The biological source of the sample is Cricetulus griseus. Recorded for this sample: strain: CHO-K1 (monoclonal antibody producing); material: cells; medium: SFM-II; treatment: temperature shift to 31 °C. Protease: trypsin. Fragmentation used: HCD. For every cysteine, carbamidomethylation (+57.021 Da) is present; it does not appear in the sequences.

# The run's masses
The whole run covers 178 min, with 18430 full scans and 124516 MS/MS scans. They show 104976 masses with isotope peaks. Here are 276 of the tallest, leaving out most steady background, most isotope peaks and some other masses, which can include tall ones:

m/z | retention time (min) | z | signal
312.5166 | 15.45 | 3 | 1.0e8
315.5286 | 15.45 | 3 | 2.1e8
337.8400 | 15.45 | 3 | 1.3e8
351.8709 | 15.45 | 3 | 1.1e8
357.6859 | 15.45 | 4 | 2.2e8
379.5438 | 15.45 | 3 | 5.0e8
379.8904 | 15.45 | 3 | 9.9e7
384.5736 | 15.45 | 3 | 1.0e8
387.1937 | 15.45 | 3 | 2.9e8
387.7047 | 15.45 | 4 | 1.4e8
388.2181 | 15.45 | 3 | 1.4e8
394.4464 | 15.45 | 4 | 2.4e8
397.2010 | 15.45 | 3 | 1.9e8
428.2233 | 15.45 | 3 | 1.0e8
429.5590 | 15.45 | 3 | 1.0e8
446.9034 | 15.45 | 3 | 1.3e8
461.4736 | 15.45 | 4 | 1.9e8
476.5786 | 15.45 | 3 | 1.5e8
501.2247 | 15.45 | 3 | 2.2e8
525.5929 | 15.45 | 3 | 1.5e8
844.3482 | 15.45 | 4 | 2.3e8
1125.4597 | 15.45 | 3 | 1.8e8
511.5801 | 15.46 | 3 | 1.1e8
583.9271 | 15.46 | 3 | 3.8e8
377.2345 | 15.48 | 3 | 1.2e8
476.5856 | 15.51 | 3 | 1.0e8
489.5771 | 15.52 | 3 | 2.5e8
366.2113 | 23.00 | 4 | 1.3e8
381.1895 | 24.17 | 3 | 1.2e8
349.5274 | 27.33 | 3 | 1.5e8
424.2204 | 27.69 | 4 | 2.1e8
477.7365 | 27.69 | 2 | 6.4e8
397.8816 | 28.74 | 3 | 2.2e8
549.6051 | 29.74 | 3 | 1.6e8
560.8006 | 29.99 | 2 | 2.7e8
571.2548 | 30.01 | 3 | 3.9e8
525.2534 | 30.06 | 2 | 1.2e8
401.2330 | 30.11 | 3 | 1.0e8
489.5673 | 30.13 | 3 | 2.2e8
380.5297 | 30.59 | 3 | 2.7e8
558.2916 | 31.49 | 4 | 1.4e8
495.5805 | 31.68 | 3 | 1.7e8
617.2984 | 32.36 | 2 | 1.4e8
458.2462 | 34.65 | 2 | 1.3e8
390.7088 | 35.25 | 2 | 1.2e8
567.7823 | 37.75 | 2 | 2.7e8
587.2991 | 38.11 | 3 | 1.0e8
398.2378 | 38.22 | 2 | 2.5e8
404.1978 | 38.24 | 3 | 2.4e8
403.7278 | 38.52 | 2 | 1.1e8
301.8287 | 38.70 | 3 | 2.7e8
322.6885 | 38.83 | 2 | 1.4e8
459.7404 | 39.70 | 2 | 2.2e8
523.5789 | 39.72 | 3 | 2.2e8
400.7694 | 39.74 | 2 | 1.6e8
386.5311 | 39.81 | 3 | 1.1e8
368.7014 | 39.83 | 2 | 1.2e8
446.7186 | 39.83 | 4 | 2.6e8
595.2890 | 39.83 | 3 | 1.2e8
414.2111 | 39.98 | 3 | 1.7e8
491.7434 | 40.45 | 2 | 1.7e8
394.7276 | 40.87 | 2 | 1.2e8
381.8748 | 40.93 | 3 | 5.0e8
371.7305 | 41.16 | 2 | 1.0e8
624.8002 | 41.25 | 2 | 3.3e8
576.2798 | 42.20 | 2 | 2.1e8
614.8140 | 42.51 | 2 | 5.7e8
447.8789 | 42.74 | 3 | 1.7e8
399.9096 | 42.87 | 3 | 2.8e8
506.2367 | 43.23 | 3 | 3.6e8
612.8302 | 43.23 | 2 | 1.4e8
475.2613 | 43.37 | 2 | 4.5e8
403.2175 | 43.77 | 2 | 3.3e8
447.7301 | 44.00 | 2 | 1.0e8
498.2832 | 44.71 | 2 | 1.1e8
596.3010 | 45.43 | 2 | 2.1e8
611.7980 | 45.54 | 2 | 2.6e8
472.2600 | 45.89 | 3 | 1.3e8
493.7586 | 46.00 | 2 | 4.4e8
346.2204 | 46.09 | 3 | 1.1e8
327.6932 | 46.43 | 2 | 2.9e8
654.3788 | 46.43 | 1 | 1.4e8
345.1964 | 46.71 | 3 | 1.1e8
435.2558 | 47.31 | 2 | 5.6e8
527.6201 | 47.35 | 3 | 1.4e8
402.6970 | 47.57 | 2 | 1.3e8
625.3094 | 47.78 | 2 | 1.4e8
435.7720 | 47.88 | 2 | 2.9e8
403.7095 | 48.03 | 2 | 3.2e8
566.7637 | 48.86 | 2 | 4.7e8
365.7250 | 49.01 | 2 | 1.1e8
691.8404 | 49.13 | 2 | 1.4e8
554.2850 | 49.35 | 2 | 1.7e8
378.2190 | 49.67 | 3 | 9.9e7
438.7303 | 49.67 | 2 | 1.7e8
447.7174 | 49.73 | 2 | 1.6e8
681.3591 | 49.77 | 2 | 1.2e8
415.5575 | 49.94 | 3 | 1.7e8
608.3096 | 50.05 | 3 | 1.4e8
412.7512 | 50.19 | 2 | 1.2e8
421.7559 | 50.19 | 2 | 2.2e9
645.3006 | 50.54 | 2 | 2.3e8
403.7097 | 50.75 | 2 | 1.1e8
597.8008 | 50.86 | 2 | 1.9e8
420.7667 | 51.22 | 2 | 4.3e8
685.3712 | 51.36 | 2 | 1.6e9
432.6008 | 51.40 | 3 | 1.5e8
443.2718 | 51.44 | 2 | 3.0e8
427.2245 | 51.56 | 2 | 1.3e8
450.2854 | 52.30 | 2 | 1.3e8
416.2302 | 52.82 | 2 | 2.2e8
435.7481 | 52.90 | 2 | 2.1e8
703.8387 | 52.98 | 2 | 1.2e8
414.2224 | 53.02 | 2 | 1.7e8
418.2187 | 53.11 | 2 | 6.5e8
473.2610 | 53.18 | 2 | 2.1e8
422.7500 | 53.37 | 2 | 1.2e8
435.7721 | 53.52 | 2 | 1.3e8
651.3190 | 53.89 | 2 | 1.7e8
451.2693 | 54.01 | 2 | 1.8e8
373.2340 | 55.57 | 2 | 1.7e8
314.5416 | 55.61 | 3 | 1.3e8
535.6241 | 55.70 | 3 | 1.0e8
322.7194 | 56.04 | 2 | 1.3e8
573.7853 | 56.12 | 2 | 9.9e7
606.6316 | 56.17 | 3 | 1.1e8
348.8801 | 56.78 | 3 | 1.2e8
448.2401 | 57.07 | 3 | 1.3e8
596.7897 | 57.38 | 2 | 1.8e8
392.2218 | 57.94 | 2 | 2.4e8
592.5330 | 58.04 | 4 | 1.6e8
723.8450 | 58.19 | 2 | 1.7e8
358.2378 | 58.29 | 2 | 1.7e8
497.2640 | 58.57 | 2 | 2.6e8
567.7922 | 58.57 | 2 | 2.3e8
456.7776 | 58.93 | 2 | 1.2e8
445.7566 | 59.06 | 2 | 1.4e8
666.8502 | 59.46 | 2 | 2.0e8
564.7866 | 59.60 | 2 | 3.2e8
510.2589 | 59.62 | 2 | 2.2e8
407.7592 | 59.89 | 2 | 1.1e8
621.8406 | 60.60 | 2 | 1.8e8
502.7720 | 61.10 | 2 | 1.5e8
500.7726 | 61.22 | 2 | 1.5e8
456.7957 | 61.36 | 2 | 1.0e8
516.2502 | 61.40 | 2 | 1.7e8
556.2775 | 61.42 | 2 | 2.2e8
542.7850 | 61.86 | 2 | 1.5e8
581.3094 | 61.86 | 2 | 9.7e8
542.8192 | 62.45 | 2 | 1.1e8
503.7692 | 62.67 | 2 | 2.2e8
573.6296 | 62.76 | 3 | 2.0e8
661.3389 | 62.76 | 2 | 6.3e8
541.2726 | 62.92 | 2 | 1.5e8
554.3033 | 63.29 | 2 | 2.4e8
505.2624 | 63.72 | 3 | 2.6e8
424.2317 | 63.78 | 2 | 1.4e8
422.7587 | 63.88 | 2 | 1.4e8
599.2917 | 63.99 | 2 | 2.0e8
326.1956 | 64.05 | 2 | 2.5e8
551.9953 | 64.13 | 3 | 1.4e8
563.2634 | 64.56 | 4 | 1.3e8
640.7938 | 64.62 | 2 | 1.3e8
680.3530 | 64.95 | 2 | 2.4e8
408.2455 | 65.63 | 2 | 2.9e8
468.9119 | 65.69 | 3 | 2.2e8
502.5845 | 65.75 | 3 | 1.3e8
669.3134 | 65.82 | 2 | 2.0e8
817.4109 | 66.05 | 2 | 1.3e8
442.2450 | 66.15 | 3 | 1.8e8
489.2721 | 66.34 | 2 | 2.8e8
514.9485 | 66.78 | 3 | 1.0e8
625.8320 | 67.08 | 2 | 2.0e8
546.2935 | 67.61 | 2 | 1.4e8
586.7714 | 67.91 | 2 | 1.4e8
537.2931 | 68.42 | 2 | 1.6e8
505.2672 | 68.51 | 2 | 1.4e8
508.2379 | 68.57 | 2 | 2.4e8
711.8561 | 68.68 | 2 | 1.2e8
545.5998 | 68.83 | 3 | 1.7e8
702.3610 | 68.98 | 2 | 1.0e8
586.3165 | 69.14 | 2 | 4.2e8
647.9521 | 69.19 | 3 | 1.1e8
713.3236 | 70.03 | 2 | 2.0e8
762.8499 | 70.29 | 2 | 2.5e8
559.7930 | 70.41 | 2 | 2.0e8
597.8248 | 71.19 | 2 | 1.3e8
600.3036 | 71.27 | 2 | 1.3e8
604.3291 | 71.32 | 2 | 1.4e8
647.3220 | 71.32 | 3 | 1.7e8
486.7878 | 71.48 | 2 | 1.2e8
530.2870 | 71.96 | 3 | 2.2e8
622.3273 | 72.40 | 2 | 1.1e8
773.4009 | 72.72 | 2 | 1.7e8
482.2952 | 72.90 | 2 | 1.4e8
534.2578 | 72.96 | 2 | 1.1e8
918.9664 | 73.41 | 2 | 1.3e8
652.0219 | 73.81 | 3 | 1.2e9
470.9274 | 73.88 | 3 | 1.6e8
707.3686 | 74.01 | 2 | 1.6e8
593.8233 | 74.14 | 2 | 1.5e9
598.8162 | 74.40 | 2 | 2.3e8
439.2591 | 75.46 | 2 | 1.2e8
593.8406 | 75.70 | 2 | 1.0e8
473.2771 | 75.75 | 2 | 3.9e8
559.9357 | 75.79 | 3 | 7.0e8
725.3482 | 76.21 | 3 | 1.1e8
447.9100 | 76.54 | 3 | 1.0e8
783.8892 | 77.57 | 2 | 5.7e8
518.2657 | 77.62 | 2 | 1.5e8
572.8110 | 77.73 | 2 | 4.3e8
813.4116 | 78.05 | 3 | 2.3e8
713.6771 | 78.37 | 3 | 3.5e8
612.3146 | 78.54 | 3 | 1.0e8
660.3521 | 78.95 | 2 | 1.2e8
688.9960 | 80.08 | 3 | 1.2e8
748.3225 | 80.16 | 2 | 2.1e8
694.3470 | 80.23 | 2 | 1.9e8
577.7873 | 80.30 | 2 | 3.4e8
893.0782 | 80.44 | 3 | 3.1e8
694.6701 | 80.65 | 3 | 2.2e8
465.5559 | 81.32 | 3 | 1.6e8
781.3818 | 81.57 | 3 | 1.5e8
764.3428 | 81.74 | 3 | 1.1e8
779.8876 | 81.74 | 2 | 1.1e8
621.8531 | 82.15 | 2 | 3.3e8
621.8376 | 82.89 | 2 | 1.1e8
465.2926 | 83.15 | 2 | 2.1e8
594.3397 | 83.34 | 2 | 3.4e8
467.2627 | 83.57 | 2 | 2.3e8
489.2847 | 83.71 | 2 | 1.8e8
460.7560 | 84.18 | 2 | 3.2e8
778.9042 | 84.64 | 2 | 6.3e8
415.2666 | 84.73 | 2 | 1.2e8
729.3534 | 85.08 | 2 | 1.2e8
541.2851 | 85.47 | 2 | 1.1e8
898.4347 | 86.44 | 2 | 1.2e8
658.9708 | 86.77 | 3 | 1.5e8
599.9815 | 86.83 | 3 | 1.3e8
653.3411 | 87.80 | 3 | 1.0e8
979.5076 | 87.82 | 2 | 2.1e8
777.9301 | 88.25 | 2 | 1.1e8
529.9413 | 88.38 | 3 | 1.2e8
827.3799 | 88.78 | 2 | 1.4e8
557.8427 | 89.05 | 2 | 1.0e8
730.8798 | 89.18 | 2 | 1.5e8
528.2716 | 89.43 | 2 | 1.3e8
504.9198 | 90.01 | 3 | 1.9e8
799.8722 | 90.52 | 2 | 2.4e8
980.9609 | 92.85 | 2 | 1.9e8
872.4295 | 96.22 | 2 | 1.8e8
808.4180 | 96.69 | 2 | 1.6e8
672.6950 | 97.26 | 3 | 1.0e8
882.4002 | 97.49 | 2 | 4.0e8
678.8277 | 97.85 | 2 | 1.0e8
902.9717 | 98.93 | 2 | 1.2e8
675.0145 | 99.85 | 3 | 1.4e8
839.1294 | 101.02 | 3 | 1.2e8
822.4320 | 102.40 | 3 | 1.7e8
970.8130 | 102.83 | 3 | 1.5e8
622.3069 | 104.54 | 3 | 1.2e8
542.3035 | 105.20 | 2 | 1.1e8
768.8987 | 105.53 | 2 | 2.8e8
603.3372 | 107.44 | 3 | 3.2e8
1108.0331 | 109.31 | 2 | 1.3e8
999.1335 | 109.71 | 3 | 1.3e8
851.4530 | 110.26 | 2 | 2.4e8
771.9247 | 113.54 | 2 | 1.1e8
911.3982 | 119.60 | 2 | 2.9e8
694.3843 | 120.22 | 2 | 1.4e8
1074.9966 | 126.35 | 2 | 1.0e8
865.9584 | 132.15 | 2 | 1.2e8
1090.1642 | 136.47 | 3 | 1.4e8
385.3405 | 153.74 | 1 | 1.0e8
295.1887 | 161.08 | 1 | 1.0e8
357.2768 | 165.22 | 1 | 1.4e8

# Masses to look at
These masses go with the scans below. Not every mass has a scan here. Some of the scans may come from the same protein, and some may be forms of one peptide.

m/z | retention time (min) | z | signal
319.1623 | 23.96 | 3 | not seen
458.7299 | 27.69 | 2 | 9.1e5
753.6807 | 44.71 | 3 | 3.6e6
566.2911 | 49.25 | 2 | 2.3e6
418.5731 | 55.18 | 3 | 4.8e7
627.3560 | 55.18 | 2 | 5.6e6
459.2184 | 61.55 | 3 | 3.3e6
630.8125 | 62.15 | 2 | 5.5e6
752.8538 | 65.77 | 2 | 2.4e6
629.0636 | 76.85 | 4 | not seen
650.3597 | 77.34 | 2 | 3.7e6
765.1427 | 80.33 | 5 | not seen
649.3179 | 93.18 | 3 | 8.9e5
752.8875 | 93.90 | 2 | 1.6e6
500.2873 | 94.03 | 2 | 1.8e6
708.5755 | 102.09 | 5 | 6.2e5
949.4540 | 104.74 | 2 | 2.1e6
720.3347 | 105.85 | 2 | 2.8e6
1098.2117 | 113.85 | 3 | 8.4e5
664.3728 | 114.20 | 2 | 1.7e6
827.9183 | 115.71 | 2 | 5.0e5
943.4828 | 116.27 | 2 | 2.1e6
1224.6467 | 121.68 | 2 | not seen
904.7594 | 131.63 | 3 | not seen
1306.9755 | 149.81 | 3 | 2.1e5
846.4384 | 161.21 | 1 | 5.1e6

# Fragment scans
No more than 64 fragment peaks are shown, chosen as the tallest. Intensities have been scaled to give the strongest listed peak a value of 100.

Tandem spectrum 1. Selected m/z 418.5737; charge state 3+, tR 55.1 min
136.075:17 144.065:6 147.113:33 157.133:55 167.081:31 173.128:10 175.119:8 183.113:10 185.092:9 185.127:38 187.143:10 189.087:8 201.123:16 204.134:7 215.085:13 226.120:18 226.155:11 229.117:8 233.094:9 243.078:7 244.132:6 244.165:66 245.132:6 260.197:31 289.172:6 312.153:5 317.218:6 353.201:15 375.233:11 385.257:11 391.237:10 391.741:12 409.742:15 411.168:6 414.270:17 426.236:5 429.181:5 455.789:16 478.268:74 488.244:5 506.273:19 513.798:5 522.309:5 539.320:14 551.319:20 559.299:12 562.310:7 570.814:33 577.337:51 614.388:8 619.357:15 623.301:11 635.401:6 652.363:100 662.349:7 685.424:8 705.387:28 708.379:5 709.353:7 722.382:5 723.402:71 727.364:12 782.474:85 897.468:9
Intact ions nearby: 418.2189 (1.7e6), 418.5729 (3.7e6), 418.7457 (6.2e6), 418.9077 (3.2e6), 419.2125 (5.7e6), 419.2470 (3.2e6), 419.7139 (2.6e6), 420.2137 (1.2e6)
Assignments:
mz,ion
147.11,y1 +K
244.17,y2 +P
414.27,y4 +GL
614.39,y6 +SL
685.42,y7 +A
782.47,y8 +P
391.74,y8++
455.79,y9++ +K
570.81,y11++ +DD
229.12,b2 +LD
727.36,b7
897.47,b9 +LG
226.16,y2-H2O
562.31,y11-NH3++
623.30,b6-NH3
312.15,b6-NH3++
709.35,b7-H2O
201.12,a2
426.24,internal PASLG
539.32,internal PASLGL
Putative peptide: LDDKPASLGLPK
Certainty: 0.99
Source protein: Protein SET (Set, A0A3L7HDL6)

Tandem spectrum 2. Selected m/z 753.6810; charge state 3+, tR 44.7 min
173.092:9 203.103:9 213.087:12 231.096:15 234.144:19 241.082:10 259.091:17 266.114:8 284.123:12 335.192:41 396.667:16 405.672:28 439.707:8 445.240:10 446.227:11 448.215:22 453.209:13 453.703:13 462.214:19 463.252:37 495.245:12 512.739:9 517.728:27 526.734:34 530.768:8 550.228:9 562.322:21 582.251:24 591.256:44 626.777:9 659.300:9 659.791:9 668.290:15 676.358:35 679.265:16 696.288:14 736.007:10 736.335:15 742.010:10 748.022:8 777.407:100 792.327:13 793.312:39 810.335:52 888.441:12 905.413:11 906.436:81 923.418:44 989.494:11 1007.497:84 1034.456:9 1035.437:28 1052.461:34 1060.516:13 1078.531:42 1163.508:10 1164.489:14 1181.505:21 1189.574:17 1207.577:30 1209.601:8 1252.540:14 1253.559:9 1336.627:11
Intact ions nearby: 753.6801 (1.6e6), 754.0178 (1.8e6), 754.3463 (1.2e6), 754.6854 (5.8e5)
Assignments:
mz,ion
234.14,y2 +SK
335.19,y3 +T
463.25,y4 +Q
562.32,y5 +V
676.36,y6 +N
777.41,y7 +T
1007.50,y9 +TE
1078.53,y10 +A
1207.58,y11 +E
1336.63,y12 +E
696.29,b6
810.34,b7 +N
405.67,b7++
923.42,b8 +L
462.21,b8++
1052.46,b9 +E
526.73,b9++
1181.51,b10 +E
591.26,b10++
1252.54,b11 +A
626.78,b11++
445.24,y4-H2O
446.23,y4-NH3
888.44,y8-H2O
989.49,y9-H2O
495.25,y9-H2O++
1060.52,y10-H2O
530.77,y10-H2O++
1189.57,y11-H2O
213.09,b2-NH3
550.23,b5-NH3
679.27,b6-NH3
792.33,b7-H2O
793.31,b7-NH3
396.67,b7-H2O++
905.41,b8-H2O
453.21,b8-H2O++
453.70,b8-NH3++
1034.46,b9-H2O
1035.44,b9-NH3
517.73,b9-H2O++
1164.49,b10-NH3
582.25,b10-H2O++
668.29,b12-H2O++
173.09,internal AT
203.10,internal TE-CO
231.10,internal TE
241.08,internal EE-H2O
259.09,internal EE
Putative peptide: QTEHAENLEEATETNVQTSK
Certainty: 0.99
Source protein: Small ribosomal subunit protein mS39 (Ptcd3, A0A8C2LV87)

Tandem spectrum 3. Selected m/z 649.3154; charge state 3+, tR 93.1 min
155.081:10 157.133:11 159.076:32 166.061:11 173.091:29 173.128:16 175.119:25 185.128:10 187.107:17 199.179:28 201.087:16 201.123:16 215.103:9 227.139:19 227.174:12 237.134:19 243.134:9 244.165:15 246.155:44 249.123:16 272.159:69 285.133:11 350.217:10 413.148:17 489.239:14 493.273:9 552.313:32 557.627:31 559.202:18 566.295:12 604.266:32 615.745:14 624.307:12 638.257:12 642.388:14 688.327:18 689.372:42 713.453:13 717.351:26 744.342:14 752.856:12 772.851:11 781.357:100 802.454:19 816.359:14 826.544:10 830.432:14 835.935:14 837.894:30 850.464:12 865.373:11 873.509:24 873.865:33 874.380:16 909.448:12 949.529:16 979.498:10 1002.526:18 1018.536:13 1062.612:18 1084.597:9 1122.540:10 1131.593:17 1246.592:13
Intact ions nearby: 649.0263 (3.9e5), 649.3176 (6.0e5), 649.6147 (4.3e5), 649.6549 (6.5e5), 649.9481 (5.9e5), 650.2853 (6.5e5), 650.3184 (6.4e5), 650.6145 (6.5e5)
Assignments:
mz,ion
175.12,y1 +R
552.31,y4 +YLT
689.37,y5 +H
802.45,y6 +L
873.51,y7 +A
1002.53,y8 +E
1131.59,y9 +E
566.30,y9++
1246.59,y10 +D
688.33,y11++ +E
752.86,y12++ +E
781.36,y13++ +G
837.89,y14++ +L
159.08,b2 +SA
272.16,b3 +L
744.34,y12-NH3++
772.85,y13-NH3++
244.17,a3
157.13,internal AL-CO
173.09,internal EA-CO
185.13,internal AL
199.18,internal LL-CO
201.09,internal EA
227.17,internal LL
Putative peptide: SALLGEEDEEALHYLTR
Certainty: 0.99
Source protein: Protein SET (Set, A0A3L7HDL6)

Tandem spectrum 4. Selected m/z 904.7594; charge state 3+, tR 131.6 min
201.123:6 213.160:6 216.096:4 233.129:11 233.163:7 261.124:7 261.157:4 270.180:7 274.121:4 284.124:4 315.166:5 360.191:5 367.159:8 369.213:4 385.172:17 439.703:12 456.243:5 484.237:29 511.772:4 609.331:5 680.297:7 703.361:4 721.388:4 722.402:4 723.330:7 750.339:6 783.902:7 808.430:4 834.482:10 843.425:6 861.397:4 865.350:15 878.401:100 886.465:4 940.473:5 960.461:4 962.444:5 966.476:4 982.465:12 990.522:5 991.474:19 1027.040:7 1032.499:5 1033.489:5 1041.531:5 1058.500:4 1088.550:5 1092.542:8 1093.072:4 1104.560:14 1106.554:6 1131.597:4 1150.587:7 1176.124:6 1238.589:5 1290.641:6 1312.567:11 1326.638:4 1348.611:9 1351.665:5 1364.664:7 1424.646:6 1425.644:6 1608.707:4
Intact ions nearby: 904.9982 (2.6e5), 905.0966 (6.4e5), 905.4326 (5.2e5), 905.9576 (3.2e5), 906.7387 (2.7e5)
Assignments:
mz,ion
680.30,y6
878.40,y8 +PT
439.70,y8++
991.47,y9 +I
1104.56,y10 +L
1364.66,y12 +PY
385.17,b4
484.24,b5 +V
843.43,b8 +PYV
1348.61,b12
1608.71,b14 +PY
1290.64,y23-NH3++
367.16,b4-H2O
456.24,a5
233.13,internal PY-CO
261.12,internal PY
360.19,internal VPY
369.21,internal PTAV
750.34,internal PYVFQD
Putative peptide: DPTAVPYVFQDDPYLIPTSAMESR
Certainty: 0.90
Source protein: Small ribosomal subunit protein mS39 (Ptcd3, A0A8C2LV87)

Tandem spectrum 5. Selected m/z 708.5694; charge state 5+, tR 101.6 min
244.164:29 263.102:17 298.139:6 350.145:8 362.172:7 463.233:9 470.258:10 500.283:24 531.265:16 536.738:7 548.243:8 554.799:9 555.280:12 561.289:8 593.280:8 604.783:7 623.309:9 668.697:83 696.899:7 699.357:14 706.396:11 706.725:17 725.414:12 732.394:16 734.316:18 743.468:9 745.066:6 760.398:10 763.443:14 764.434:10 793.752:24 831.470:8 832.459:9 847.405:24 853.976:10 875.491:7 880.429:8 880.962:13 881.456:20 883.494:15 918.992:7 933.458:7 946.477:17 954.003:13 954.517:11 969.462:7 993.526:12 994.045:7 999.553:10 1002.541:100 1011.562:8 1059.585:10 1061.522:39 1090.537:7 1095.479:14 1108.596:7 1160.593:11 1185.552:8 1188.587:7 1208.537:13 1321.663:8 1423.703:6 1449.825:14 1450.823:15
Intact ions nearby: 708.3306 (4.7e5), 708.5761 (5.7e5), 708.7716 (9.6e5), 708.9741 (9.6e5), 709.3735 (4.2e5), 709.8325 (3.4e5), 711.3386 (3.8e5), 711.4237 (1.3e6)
Assignments:
mz,ion
244.16,y2 +PK
470.26,y4 +PE
883.49,y7 +WVK
1011.56,y8 +Q
1449.83,y12
725.41,y12++
853.98,y14++ +EK
954.00,y16++ +AE
1002.54,y17++ +P
668.70,y17+++
706.40,y18+++ +I
793.75,y20+++ +FD
1061.52,b10
531.27,b10++
1160.59,b11 +V
993.53,y17-H2O++
994.05,y17-NH3++
263.10,internal FD
298.14,internal PAE
350.15,internal PHD
362.17,internal DVF
548.24,internal PHDPT
555.28,internal PAEEK
706.73,y18+++ isotope
1450.82,y12 isotope
Putative peptide: TILPHDPTADVFDIPAEEKPVEIQWVKPEPK
Certainty: 0.90
Source protein: Ribosome biogenesis protein BRX1 homolog (Brix1, G3HKF6)

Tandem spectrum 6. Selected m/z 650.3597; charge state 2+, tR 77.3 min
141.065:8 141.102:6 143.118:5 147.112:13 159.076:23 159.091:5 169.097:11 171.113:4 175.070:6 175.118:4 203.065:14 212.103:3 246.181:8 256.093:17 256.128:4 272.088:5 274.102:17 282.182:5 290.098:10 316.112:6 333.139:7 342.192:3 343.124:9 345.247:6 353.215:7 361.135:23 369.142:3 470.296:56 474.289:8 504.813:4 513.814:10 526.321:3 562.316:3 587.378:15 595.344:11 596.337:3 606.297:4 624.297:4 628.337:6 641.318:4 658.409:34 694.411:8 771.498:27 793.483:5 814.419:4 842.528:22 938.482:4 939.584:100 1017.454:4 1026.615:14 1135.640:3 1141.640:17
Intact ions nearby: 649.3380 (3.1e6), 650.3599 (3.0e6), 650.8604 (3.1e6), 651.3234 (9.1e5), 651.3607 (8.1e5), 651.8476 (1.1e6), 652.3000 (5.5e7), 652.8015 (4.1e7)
Assignments:
mz,ion
147.11,y1 +K
246.18,y2 +V
345.25,y3 +V
474.29,y4 +E
587.38,y5 +I
658.41,y6 +A
771.50,y7 +L
842.53,y8 +A
939.58,y9 +P
470.30,y9++
1026.62,y10 +S
513.81,y10++
1141.64,y11 +D
159.08,b2 +AS
274.10,b3 +D
361.14,b4 +S
504.81,y10-H2O++
562.32,y11-H2O++
141.07,b2-H2O
256.09,b3-H2O
343.12,b4-H2O
624.30,b7-H2O
333.14,a4
141.10,internal PA-CO
169.10,internal PA
175.07,internal SD-CO
203.07,internal SD
256.13,internal SPA
272.09,internal SDS-H2O
282.18,internal PAL
290.10,internal SDS
353.22,internal PALA
595.34,internal PALAIE
Putative peptide: ASDSPALAIEVVK
Certainty: 0.99
Source protein: Small ribosomal subunit protein mS39 (Ptcd3, A0A8C2LV87)

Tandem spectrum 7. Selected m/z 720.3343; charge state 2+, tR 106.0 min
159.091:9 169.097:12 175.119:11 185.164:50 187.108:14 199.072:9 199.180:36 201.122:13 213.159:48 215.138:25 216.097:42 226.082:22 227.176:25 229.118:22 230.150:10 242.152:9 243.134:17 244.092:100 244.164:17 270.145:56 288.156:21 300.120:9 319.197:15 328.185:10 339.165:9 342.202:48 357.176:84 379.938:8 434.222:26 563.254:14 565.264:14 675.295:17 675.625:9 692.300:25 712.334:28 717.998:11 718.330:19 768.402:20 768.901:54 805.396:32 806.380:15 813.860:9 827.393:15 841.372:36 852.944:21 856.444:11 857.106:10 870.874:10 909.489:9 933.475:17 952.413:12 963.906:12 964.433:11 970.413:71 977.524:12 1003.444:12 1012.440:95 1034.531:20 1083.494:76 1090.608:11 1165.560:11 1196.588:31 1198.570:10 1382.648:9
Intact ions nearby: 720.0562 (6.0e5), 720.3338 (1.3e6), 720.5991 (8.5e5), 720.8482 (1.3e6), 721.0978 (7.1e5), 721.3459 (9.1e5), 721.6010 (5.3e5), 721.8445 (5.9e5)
Assignments:
mz,ion
319.20,y3 +TAK
434.22,y4 +D
565.26,y5 +M
712.33,y6 +F
841.37,y7 +E
970.41,y8 +E
1083.49,y9 +L
1196.59,y10 +L
244.09,b2 +NE
357.18,b3 +L
201.12,y2-NH3
952.41,y8-H2O
226.08,b2-H2O
339.17,b3-H2O
216.10,a2
Putative peptide: NELLEEFMDTAK
Certainty: 0.99
Source protein: Small ribosomal subunit protein mS39 (Ptcd3, A0A8C2LV87)
Likely also present: SSILLDVKPWDDETDMTKLEECVR/4 at m/z 720.60, with y1 175.12, b3 288.16, y5 692.30, y7 933.48, y8 1034.53, y9 1165.56

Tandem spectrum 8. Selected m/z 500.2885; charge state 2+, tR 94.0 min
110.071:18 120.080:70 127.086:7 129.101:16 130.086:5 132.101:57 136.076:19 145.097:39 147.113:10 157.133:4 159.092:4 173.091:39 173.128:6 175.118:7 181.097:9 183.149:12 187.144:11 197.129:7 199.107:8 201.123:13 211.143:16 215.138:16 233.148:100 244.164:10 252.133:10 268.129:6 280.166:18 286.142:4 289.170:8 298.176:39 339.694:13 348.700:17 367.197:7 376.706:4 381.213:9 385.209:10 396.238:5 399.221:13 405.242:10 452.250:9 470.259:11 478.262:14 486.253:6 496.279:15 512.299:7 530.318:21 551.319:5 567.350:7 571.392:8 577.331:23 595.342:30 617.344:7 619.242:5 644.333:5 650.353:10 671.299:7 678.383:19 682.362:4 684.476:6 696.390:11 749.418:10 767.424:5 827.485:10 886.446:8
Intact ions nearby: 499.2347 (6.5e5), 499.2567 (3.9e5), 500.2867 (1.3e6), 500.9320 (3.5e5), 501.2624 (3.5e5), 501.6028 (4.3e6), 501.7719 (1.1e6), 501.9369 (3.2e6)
Assignments:
mz,ion
132.10,y1 +L
233.15,y2 +T
530.32,y5 +PTV
617.34,y6 +S
827.49,y8 +PL
173.09,b2 +AT
470.26,b5 +PLS
767.42,b8 +PTV
215.14,y2-H2O
512.30,y5-H2O
252.13,b3-H2O
452.25,b5-H2O
650.35,b7-H2O
749.42,b8-H2O
145.10,a2
280.17,internal PLS-H2O
298.18,internal PLS
385.21,internal SPTV
399.22,internal TPLS
496.28,internal PLSPT
595.34,internal PLSPTV
Putative peptide: ATPLSPTVTL
Certainty: 0.99
Source protein: Proliferating cell nuclear antigen (PCNA, P57761)

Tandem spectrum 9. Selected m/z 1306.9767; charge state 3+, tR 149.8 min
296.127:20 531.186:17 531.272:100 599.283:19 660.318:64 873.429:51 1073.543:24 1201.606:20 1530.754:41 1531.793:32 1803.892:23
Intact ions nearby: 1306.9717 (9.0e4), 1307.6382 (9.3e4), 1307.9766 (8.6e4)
Assignments:
mz,ion
531.27,y5
660.32,y6 +E
873.43,y8 +NV
1073.54,y10 +SL
1201.61,y11 +Q
1530.75,y14 +SEL
1803.89,y17 +SSV
599.28,internal PCLVE
Putative peptide: ESPLPCLVESLDQFTGEVISSVSELQSLNVEPSAEK as its M+1 isotope
Certainty: 0.60
Source protein: Midasin (Mdn1, A0A9J7FJL6), if the peptide is right

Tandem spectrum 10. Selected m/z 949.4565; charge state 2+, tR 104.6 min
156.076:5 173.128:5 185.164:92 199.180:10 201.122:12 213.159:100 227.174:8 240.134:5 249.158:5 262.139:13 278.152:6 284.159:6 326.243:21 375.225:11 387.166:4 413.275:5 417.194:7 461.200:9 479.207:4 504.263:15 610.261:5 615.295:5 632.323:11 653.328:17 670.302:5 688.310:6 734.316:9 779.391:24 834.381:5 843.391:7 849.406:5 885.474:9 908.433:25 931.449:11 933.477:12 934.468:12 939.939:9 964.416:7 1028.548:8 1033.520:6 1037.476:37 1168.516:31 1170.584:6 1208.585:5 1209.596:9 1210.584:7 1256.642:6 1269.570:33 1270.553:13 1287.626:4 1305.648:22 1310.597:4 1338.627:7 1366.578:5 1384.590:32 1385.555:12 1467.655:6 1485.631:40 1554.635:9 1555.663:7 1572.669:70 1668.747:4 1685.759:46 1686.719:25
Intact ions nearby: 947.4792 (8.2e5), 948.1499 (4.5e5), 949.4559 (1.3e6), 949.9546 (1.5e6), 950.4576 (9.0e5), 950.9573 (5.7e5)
Assignments:
mz,ion
262.14,y2 +DK
375.23,y3 +L
504.26,y4 +E
632.32,y5 +Q
779.39,y6 +F
908.43,y7 +E
1037.48,y8 +E
1168.52,y9 +M
1269.57,y10 +T
1384.59,y11 +D
1485.63,y12 +T
1572.67,y13 +S
1685.76,y14 +L
213.16,b2 +VI
326.24,b3 +L
413.28,b4 +S
615.30,y5-NH3
1366.58,y11-H2O
734.32,y12-H2O++
834.38,y14-H2O++
185.16,a2
173.13,internal LS-CO
199.18,internal IL-CO
201.12,internal LS
227.17,internal IL
417.19,internal LSTD
Putative peptide: VILSTDTMEEFQELDK
Certainty: 0.99
Source protein: Mitochondrial nucleoid factor 1 (LOC100773172, G3I6V1)

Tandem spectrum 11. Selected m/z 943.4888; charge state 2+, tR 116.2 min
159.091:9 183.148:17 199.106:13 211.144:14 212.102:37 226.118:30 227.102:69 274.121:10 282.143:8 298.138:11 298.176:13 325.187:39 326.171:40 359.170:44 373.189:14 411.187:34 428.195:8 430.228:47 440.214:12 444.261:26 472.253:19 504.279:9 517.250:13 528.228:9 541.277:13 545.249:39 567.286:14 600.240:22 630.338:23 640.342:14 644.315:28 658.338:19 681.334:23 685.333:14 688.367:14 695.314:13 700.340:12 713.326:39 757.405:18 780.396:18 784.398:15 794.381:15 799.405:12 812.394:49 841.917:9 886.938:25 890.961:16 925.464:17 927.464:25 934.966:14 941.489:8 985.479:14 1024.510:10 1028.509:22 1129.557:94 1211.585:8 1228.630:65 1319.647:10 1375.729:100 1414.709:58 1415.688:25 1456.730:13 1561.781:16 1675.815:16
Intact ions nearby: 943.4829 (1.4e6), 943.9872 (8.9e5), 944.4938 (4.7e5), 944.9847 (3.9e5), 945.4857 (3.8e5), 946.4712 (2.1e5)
Assignments:
mz,ion
430.23,y4
567.29,y5 +H
681.33,y6 +N
780.40,y7 +V
927.46,y8 +F
1028.51,y9 +T
1129.56,y10 +T
1228.63,y11 +V
1414.71,y12 +W
1561.78,y13 +F
1675.82,y14 +N
886.94,y15++ +P
211.14,b2 +IP
325.19,b3 +N
472.25,b4 +F
658.34,b5 +W
757.41,b6 +V
1456.73,b12
890.96,b15++ +PQV
941.49,b8-H2O
183.15,a2
444.26,a4
630.34,a5
934.97,p-NH3++
212.10,internal PN
226.12,internal PQ
359.17,internal PNF
545.25,internal PNFW
644.32,internal PNFWV
159.09,W immonium
Putative peptide: IPNFWVTTFVNHPQVS
Certainty: 0.90
Source protein: Protein SET (Set, A0A3L7HDL6)

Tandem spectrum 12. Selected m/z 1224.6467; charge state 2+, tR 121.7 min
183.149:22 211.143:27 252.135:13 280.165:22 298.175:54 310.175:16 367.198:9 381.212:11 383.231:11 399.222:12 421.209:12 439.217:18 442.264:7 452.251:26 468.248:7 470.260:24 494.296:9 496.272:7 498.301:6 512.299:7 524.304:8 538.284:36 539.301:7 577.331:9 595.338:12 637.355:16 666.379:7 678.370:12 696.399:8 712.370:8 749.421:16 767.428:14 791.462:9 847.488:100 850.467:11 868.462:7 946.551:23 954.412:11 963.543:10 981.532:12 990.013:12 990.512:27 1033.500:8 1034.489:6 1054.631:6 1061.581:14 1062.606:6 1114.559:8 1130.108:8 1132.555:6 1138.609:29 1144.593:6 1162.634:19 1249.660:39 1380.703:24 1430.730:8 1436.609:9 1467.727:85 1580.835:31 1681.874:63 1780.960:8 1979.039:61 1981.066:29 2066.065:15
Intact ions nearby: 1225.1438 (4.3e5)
Relative to scan 8, this peptide measures about 1448.72 Da heavier. Recurring here: that scan's b5 and b8. Moved by the same mass: scan 8's y1 to 1580.84 (y14 here), y2 to 1681.87 (y15 here), y5 to 1979.04 (y18 here), y6 to 2066.07 (y19 here).
Assignments:
mz,ion
310.18,y2 +YK
439.22,y3 +E
538.28,y4 +V
637.36,y5 +V
847.49,y7 +PL
946.55,y8 +V
1061.58,y9 +D
1162.63,y10 +T
1249.66,y11 +S
1380.70,y12 +M
1467.73,y13 +S
1580.84,y14 +L
1681.87,y15 +T
1780.96,y16 +V
1979.04,y18 +PT
990.01,y18++
2066.07,y19 +S
1138.61,y21++ +PL
383.23,b4
470.26,b5 +S
767.43,b8 +PTV
868.46,b9 +T
421.21,y3-H2O
1130.11,y21-NH3++
252.14,b3-H2O
452.25,b5-H2O
749.42,b8-H2O
850.47,b9-H2O
963.54,b10-H2O
442.26,a5
183.15,internal PL-CO
211.14,internal PL
280.17,internal PLS-H2O
298.18,internal PLS
399.22,internal TPLS
496.27,internal PLSPT
990.51,y18++ isotope
Putative peptide: ATPLSPTVTLSMSTDVPLVVEYK
Certainty: 0.99
Source protein: Proliferating cell nuclear antigen (PCNA, P57761)

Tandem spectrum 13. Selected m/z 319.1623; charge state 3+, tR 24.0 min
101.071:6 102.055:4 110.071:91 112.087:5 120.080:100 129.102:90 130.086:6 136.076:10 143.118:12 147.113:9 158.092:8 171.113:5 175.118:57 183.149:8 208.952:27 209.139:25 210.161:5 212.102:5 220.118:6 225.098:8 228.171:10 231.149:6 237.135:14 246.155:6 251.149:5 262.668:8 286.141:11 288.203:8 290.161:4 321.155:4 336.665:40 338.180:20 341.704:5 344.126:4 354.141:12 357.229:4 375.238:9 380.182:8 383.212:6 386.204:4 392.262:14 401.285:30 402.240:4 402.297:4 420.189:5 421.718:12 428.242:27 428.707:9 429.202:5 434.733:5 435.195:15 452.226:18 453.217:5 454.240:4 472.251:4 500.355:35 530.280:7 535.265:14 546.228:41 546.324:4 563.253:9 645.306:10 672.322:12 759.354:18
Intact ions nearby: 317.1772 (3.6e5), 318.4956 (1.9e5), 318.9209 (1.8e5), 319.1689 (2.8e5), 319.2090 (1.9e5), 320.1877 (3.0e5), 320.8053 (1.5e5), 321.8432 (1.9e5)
Assignments:
mz,ion
175.12,y1 +R
246.16,y2 +A
383.21,y3 +H
530.28,y4 +F
645.31,y5 +D
759.35,y6 +N
380.18,y6++
428.71,y7++ +P
286.14,y7+++
158.09,y1-NH3
420.19,y7-NH3++
110.07,H immonium
112.09,R-NH3 immonium
120.08,F immonium
Putative peptide: VPNDFHAR
Certainty: 0.99
Source protein: tRNA pseudouridine synthase (H671_2g6112, A0A061IHN9)

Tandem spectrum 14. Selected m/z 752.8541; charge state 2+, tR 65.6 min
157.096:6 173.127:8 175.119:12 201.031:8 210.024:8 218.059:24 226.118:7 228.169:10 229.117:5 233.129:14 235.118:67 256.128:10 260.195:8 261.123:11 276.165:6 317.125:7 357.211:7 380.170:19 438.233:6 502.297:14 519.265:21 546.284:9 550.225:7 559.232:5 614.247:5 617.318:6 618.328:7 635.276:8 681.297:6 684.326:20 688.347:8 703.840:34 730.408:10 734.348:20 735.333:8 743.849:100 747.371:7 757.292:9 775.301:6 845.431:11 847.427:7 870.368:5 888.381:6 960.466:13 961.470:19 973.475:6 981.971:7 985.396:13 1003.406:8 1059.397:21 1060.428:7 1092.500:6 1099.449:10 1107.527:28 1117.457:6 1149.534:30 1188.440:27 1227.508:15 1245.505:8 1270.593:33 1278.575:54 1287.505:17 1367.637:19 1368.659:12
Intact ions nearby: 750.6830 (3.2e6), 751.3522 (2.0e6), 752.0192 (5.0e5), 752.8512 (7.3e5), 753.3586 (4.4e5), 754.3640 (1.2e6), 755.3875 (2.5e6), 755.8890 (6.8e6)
Assignments:
mz,ion
260.20,y2 +IK
502.30,y4 +NQ
617.32,y5 +D
730.41,y6 +L
845.43,y7 +D
960.47,y8 +D
1107.53,y9 +F
1270.59,y10 +Y
1367.64,y11 +P
684.33,y11++
235.12,b2 +HP
775.30,b6
888.38,b7 +L
1003.41,b8 +D
1117.46,b9 +N
559.23,b9++
1245.51,b10 +Q
380.17,b3-H2O
757.29,b6-H2O
870.37,b7-H2O
985.40,b8-H2O
1099.45,b9-H2O
550.23,b9-H2O++
1227.51,b10-H2O
614.25,b10-H2O++
743.85,p-H2O++
229.12,internal DL
233.13,internal PY-CO
261.12,internal PY
Putative peptide: HPYFDDLDNQIK
Certainty: 0.99
Source protein: Cell division control protein 2-like (Cdk1, G3HVL1)
Likely also present: VKEGMNIVEAMER/2 at m/z 753.37, with y1 175.12, b2 228.17, b3 357.21, y5 635.28, y6 734.35, y7 847.43, y8 961.47, y10 1149.53, y11 1278.58

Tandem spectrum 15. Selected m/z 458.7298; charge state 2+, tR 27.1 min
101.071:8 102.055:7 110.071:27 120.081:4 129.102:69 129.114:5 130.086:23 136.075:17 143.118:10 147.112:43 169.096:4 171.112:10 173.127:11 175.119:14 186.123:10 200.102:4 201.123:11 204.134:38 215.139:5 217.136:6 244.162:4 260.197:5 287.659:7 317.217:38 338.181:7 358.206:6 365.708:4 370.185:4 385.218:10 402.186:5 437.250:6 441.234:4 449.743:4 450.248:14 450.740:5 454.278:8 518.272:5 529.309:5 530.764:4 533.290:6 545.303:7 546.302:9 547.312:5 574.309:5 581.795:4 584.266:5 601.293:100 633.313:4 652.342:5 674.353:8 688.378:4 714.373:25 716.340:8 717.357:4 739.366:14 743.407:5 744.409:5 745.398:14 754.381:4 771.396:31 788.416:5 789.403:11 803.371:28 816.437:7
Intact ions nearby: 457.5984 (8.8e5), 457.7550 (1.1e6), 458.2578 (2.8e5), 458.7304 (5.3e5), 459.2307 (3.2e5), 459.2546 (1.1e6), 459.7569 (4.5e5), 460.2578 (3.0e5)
Assignments:
mz,ion
147.11,y1 +K
260.20,y2 +L
454.28,y4 +GH
716.34,y6 +DM[Oxidation]
803.37,y7 +S
402.19,y7++
201.12,b2 +IS
129.10,y1-H2O
130.09,y1-NH3
437.25,y4-NH3
652.34,y6-CH4SO
173.13,a2
110.07,H immonium
Putative peptide: ISDM[Oxidation]GHLK
Certainty: 0.98
Source protein: Proliferating cell nuclear antigen (PCNA, P57761)
Likely also present: RIDTDLGK/2 at m/z 459.25, with y2 204.13, y3 317.22, b3 385.22, y5 533.29, b5 601.29, b6 714.37, b7 771.40

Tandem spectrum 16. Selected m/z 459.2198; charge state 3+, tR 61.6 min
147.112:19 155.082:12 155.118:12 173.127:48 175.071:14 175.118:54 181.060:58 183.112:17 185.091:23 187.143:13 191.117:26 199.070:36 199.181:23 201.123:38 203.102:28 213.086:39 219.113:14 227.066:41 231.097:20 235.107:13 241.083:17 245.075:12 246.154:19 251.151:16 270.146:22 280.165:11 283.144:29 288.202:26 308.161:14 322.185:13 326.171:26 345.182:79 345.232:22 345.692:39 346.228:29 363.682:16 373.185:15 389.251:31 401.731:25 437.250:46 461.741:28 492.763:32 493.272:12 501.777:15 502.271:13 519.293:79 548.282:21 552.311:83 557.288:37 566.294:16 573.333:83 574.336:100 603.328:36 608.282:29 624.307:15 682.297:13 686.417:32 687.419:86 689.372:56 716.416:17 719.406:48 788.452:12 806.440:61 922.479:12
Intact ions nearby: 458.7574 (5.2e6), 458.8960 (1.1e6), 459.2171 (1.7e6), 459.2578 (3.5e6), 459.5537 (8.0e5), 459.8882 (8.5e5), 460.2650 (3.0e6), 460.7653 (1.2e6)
Compared with scan 3, this peptide measures about 570.29 Da lighter. Recurring here: that scan's y1, y4, y5 and y9++.
Assignments:
mz,ion
175.12,y1 +R
389.25,y3 +LT
552.31,y4 +Y
689.37,y5 +H
401.73,y6++ +L
437.25,y7++ +A
501.78,y8++ +E
566.29,y9++ +E
245.08,b2 +ED
492.76,y8-H2O++
557.29,y9-H2O++
227.07,b2-H2O
322.19,internal ALH
Putative peptide: EDEEALHYLTR
Certainty: 0.99
Source protein: Protein SET (Set, A0A3L7HDL6)

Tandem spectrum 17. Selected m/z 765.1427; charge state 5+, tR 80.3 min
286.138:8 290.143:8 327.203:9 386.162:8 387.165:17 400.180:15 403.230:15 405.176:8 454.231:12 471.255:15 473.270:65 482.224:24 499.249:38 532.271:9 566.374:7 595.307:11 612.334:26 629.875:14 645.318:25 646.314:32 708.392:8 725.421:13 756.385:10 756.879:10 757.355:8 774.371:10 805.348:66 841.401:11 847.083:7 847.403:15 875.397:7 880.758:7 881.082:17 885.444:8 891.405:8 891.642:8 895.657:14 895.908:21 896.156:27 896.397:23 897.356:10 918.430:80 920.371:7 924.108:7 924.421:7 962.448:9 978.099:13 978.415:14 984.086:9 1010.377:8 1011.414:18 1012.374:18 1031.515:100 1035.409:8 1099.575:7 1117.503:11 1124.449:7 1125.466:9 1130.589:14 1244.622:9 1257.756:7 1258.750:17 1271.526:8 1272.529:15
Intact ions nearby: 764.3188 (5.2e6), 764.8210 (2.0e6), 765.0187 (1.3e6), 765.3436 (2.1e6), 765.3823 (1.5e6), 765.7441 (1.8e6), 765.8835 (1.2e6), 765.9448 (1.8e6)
Assignments:
mz,ion
290.14,y2 +DR
403.23,y3 +I
532.27,y4 +E
646.31,y5 +N
774.37,y6 +Q
1117.50,y9 +DEV
847.08,y21+++
880.76,y22+++ +T
757.36,y6-NH3
920.37,b9-H2O
1035.41,b10-H2O
805.35,b15-H2O++
Putative peptide: ELNSNHDGADETSEKEQQEAIEHIDEVQNEIDR
Certainty: 0.90
Source protein: a variant or close relative of Protein SET (Set, A0A3L7HDL6)
Likely also present: GDINVLLCGDPGTAK/2 at m/z 765.38, with b3 286.14, b4 400.18, y5 473.27, b5 499.25, b6 612.33, y7 645.32, b7 725.42, b8 885.44, y9 918.43, y10 1031.52, y11 1130.59, y12 1244.62

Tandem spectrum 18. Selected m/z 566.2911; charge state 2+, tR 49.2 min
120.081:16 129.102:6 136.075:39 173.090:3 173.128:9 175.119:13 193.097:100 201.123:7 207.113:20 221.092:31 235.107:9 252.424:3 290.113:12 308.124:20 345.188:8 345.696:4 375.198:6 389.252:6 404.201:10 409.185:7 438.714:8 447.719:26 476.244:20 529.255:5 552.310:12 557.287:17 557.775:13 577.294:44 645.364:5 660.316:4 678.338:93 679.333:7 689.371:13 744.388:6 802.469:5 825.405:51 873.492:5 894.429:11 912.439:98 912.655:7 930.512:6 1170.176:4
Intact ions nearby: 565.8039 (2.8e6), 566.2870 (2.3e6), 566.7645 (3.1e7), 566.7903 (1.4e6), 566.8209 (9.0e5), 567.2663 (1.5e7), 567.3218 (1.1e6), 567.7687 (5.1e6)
Relative to scan 16, the neutral mass is about 244.07 Da lighter. Recurring here: scan 16's y1, y3, y4 and y5.
Assignments:
mz,ion
175.12,y1 +R
389.25,y3 +LT
552.31,y4 +Y
689.37,y5 +H
345.19,y5++
802.47,y6 +L
873.49,y7 +A
557.29,p-H2O++
557.78,p-NH3++
136.08,Y immonium
Putative peptide: EEALHYLTR
Certainty: 0.90
Source protein: Protein SET (Set, A0A3L7HDL6)

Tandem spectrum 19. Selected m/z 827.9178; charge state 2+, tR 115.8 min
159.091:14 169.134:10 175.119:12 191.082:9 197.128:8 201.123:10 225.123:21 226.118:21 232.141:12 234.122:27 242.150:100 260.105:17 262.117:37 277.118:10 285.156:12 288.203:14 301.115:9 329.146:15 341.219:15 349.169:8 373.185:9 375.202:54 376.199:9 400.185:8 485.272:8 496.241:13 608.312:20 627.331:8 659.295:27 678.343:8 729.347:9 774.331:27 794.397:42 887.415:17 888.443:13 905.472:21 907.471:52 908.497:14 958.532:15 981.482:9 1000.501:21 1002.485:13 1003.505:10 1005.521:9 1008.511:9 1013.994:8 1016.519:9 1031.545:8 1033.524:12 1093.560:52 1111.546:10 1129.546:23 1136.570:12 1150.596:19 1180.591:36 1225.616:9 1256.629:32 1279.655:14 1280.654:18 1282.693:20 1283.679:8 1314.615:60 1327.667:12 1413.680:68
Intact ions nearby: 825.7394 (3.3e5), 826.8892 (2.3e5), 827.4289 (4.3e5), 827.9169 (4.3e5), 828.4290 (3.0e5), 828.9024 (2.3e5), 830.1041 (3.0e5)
Assignments:
mz,ion
349.17,y3 +SDK
496.24,y4 +F
659.30,y5 +Y
774.33,y6 +D
887.42,y7 +I
1000.50,y8 +L
1129.55,y9 +E
1314.62,y11 +GQ
1413.68,y12 +V
242.15,b2 +LQ
341.22,b3 +V
1111.55,y9-H2O
225.12,b2-NH3
285.16,internal QVG
Putative peptide: LQVGQELIDYFSDK
Certainty: 0.99
Source protein: CLIP-associating protein 1 (A0A8C2LVA9)

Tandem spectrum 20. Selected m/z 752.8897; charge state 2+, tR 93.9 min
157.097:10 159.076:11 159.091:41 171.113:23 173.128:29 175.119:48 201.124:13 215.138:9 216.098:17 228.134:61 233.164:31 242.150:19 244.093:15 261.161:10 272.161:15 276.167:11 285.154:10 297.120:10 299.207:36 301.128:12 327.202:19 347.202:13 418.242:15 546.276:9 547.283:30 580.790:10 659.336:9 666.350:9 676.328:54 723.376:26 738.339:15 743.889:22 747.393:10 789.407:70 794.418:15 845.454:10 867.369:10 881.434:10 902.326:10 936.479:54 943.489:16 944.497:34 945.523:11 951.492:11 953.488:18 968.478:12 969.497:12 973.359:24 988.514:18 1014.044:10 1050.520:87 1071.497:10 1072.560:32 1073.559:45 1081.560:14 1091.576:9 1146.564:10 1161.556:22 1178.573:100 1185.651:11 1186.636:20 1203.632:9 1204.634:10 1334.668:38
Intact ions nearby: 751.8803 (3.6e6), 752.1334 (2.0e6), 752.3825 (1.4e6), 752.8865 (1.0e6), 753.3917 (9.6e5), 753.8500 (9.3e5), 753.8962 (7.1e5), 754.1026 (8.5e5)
Assignments:
mz,ion
175.12,y1 +R
276.17,y2 +T
347.20,y3 +A
418.24,y4 +A
547.28,y5 +E
676.33,y6 +E
789.41,y7 +L
936.48,y8 +F
1050.52,y9 +N
1178.57,y10 +Q
1334.67,y12 +GV
171.11,b2 +AV
228.13,b3 +G
327.20,b4 +V
1161.56,y10-NH3
580.79,y10-H2O++
299.21,a4
743.89,p-H2O++
157.10,internal VG
233.16,internal FL-CO
261.16,internal FL
285.15,internal GVQ
Putative peptide: AVGVQNFLEEAATR
Certainty: 0.99
Source protein: tRNA pseudouridine synthase (H671_2g6112, A0A061IHN9)

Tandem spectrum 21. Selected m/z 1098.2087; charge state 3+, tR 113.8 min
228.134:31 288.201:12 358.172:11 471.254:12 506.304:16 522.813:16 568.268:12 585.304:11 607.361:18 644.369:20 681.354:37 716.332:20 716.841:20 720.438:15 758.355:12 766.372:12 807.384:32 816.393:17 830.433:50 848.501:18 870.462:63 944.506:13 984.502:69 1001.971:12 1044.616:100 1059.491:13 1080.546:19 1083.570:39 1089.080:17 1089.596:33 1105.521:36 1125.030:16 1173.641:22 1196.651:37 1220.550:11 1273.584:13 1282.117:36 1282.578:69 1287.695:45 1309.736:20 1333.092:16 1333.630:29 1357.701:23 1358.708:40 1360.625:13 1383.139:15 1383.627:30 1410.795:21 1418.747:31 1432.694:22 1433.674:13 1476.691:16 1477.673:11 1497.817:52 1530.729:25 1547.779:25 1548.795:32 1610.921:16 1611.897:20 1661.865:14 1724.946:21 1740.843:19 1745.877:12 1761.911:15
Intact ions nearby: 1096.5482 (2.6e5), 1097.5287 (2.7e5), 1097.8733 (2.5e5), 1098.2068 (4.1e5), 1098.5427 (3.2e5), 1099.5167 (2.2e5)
Assignments:
mz,ion
288.20,y2 +LR
506.30,y4 +FA
607.36,y5 +T
720.44,y6 +L
848.50,y7 +Q
1044.62,y9 +PV
522.81,y9++
1173.64,y10 +E
1287.70,y11 +N
644.37,y11++
1418.75,y12 +M
1547.78,y13 +E
1761.91,y15 +TI
1360.63,b12
716.33,b13++ +A
1530.73,b14 +V
816.39,b15++ +T
807.38,b15-H2O++
1548.80,y13 isotope
Putative peptide: LSQTSNVDKEEEAVTIEMNEPVQLTFALR as its M+1 isotope
Certainty: 0.30
Source protein: Proliferating cell nuclear antigen (PCNA, P57761), if the peptide is right

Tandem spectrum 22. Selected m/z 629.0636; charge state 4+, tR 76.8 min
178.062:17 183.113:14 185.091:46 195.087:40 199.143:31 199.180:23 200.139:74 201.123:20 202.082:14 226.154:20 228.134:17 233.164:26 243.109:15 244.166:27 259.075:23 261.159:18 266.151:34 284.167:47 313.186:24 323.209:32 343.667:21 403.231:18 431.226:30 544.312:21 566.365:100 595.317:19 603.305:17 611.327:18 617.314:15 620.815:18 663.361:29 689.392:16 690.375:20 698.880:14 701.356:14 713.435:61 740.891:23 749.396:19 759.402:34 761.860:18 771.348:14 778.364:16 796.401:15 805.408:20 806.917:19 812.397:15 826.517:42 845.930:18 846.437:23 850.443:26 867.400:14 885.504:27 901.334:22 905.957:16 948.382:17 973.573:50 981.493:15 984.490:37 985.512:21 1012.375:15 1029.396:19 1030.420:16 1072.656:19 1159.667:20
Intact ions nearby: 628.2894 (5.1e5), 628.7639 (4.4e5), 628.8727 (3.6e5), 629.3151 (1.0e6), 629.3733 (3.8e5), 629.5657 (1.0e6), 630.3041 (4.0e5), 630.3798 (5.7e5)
Assignments:
mz,ion
284.17,y2 +HK
595.32,y5 +PVD
663.36,y12++
698.88,y13++ +A
806.92,y15++ +DT
199.14,b2 +VV
313.19,b3 +N
740.89,y14-NH3++
905.96,y17-NH3++
Putative peptide: VVNMNQQSDTADLLGGFKPVDHK
Certainty: 0.90
Source protein: Midasin (Mdn1, A0A9J7FJL6)

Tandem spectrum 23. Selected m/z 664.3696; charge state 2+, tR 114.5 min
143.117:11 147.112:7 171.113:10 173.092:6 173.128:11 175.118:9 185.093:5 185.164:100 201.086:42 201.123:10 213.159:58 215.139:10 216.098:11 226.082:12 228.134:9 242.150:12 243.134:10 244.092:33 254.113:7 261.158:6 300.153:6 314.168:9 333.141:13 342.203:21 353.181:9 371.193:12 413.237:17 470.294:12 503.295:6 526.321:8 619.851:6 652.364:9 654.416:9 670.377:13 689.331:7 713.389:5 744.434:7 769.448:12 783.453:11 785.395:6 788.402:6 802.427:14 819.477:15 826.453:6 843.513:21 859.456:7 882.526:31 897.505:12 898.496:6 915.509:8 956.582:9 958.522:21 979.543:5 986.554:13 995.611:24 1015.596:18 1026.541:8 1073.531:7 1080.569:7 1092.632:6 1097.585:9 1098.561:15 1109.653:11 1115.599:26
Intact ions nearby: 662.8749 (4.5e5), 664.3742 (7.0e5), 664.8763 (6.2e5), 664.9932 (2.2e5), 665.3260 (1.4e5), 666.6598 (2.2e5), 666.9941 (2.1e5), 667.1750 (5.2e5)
Assignments:
mz,ion
333.14,y3 +NEA
802.43,y7
915.51,y8 +L
986.55,y9 +A
1115.60,y10 +E
213.16,b2 +VL
342.20,b3 +E
413.24,b4 +A
526.32,b5 +L
654.42,b6 +K
769.45,b7 +D
882.53,b8 +L
995.61,b9 +I
1109.65,b10 +N
619.85,b11++ +E
201.09,y2-H2O
785.40,y7-NH3
897.51,y8-H2O
898.50,y8-NH3
1097.59,y10-H2O
1098.56,y10-NH3
1092.63,b10-NH3
185.16,a2
215.14,internal LE-CO
216.10,internal NE-CO
226.08,internal NE-H2O
228.13,internal IN
243.13,internal LE
244.09,internal NE
314.17,internal LEA
470.29,internal LKDL
Putative peptide: VLEALKDLINEA
Certainty: 0.99
Source protein: Proliferating cell nuclear antigen (PCNA, P57761)

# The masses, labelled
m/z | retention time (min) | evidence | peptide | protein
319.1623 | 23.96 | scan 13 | VPNDFHAR | tRNA pseudouridine synthase (A0A061IHN9)
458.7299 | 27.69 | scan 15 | ISDM[Oxidation]GHLK | PCNA
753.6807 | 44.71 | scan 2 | QTEHAENLEEATETNVQTSK | Ptcd3
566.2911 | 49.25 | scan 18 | EEALHYLTR | Set
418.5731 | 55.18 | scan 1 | LDDKPASLGLPK | Set
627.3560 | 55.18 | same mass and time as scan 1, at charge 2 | LDDKPASLGLPK | Set
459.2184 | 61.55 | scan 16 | EDEEALHYLTR | Set
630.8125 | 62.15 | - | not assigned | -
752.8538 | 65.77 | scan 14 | HPYFDDLDNQIK | Cdk1
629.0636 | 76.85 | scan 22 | VVNMNQQSDTADLLGGFKPVDHK | Mdn1
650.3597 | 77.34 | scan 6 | ASDSPALAIEVVK | Ptcd3
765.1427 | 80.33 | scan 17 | ELNSNHDGADETSEKEQQEAIEHIDEVQNEIDR | a variant or close relative of Set
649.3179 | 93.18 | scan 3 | SALLGEEDEEALHYLTR | Set
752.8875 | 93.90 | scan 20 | AVGVQNFLEEAATR | tRNA pseudouridine synthase (A0A061IHN9)
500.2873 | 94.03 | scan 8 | ATPLSPTVTL | PCNA
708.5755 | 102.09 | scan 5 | TILPHDPTADVFDIPAEEKPVEIQWVKPEPK | Brix1
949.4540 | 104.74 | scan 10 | VILSTDTMEEFQELDK | Mitochondrial nucleoid factor 1 (G3I6V1)
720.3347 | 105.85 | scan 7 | NELLEEFMDTAK | Ptcd3
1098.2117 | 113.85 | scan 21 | LSQTSNVDKEEEAVTIEMNEPVQLTFALR as its M+1 isotope (only a guess) | PCNA, if the peptide is right
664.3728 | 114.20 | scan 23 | VLEALKDLINEA | PCNA
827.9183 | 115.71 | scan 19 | LQVGQELIDYFSDK | CLIP-associating protein 1 (A0A8C2LVA9)
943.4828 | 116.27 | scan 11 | IPNFWVTTFVNHPQVS | Set
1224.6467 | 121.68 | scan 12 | ATPLSPTVTLSMSTDVPLVVEYK | PCNA
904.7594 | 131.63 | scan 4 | DPTAVPYVFQDDPYLIPTSAMESR | Ptcd3
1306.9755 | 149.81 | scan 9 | ESPLPCLVESLDQFTGEVISSVSELQSLNVEPSAEK as its M+1 isotope (uncertain) | Mdn1, if the peptide is right
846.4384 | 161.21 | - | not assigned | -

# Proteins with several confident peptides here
- Scans 1, 3, 11, 16, 17 and 18: 6 peptides of Protein SET (Set, A0A3L7HDL6) or of its close relatives.
- Scans 2, 4, 6 and 7: 4 peptides of Small ribosomal subunit protein mS39 (Ptcd3, A0A8C2LV87). These scans cover residues 81-104, 211-230 and 606-630 of its 688 residues.
- Scans 8, 12, 15 and 23: 4 peptides of Proliferating cell nuclear antigen (PCNA, P57761). These scans cover residues 15-26 and 218-248 of its 261 residues. Scan 21 may belong here too.
- Scans 13 and 20: 2 peptides of tRNA pseudouridine synthase (H671_2g6112, A0A061IHN9). These scans cover residues 64-77 and 142-149 of its 348 residues.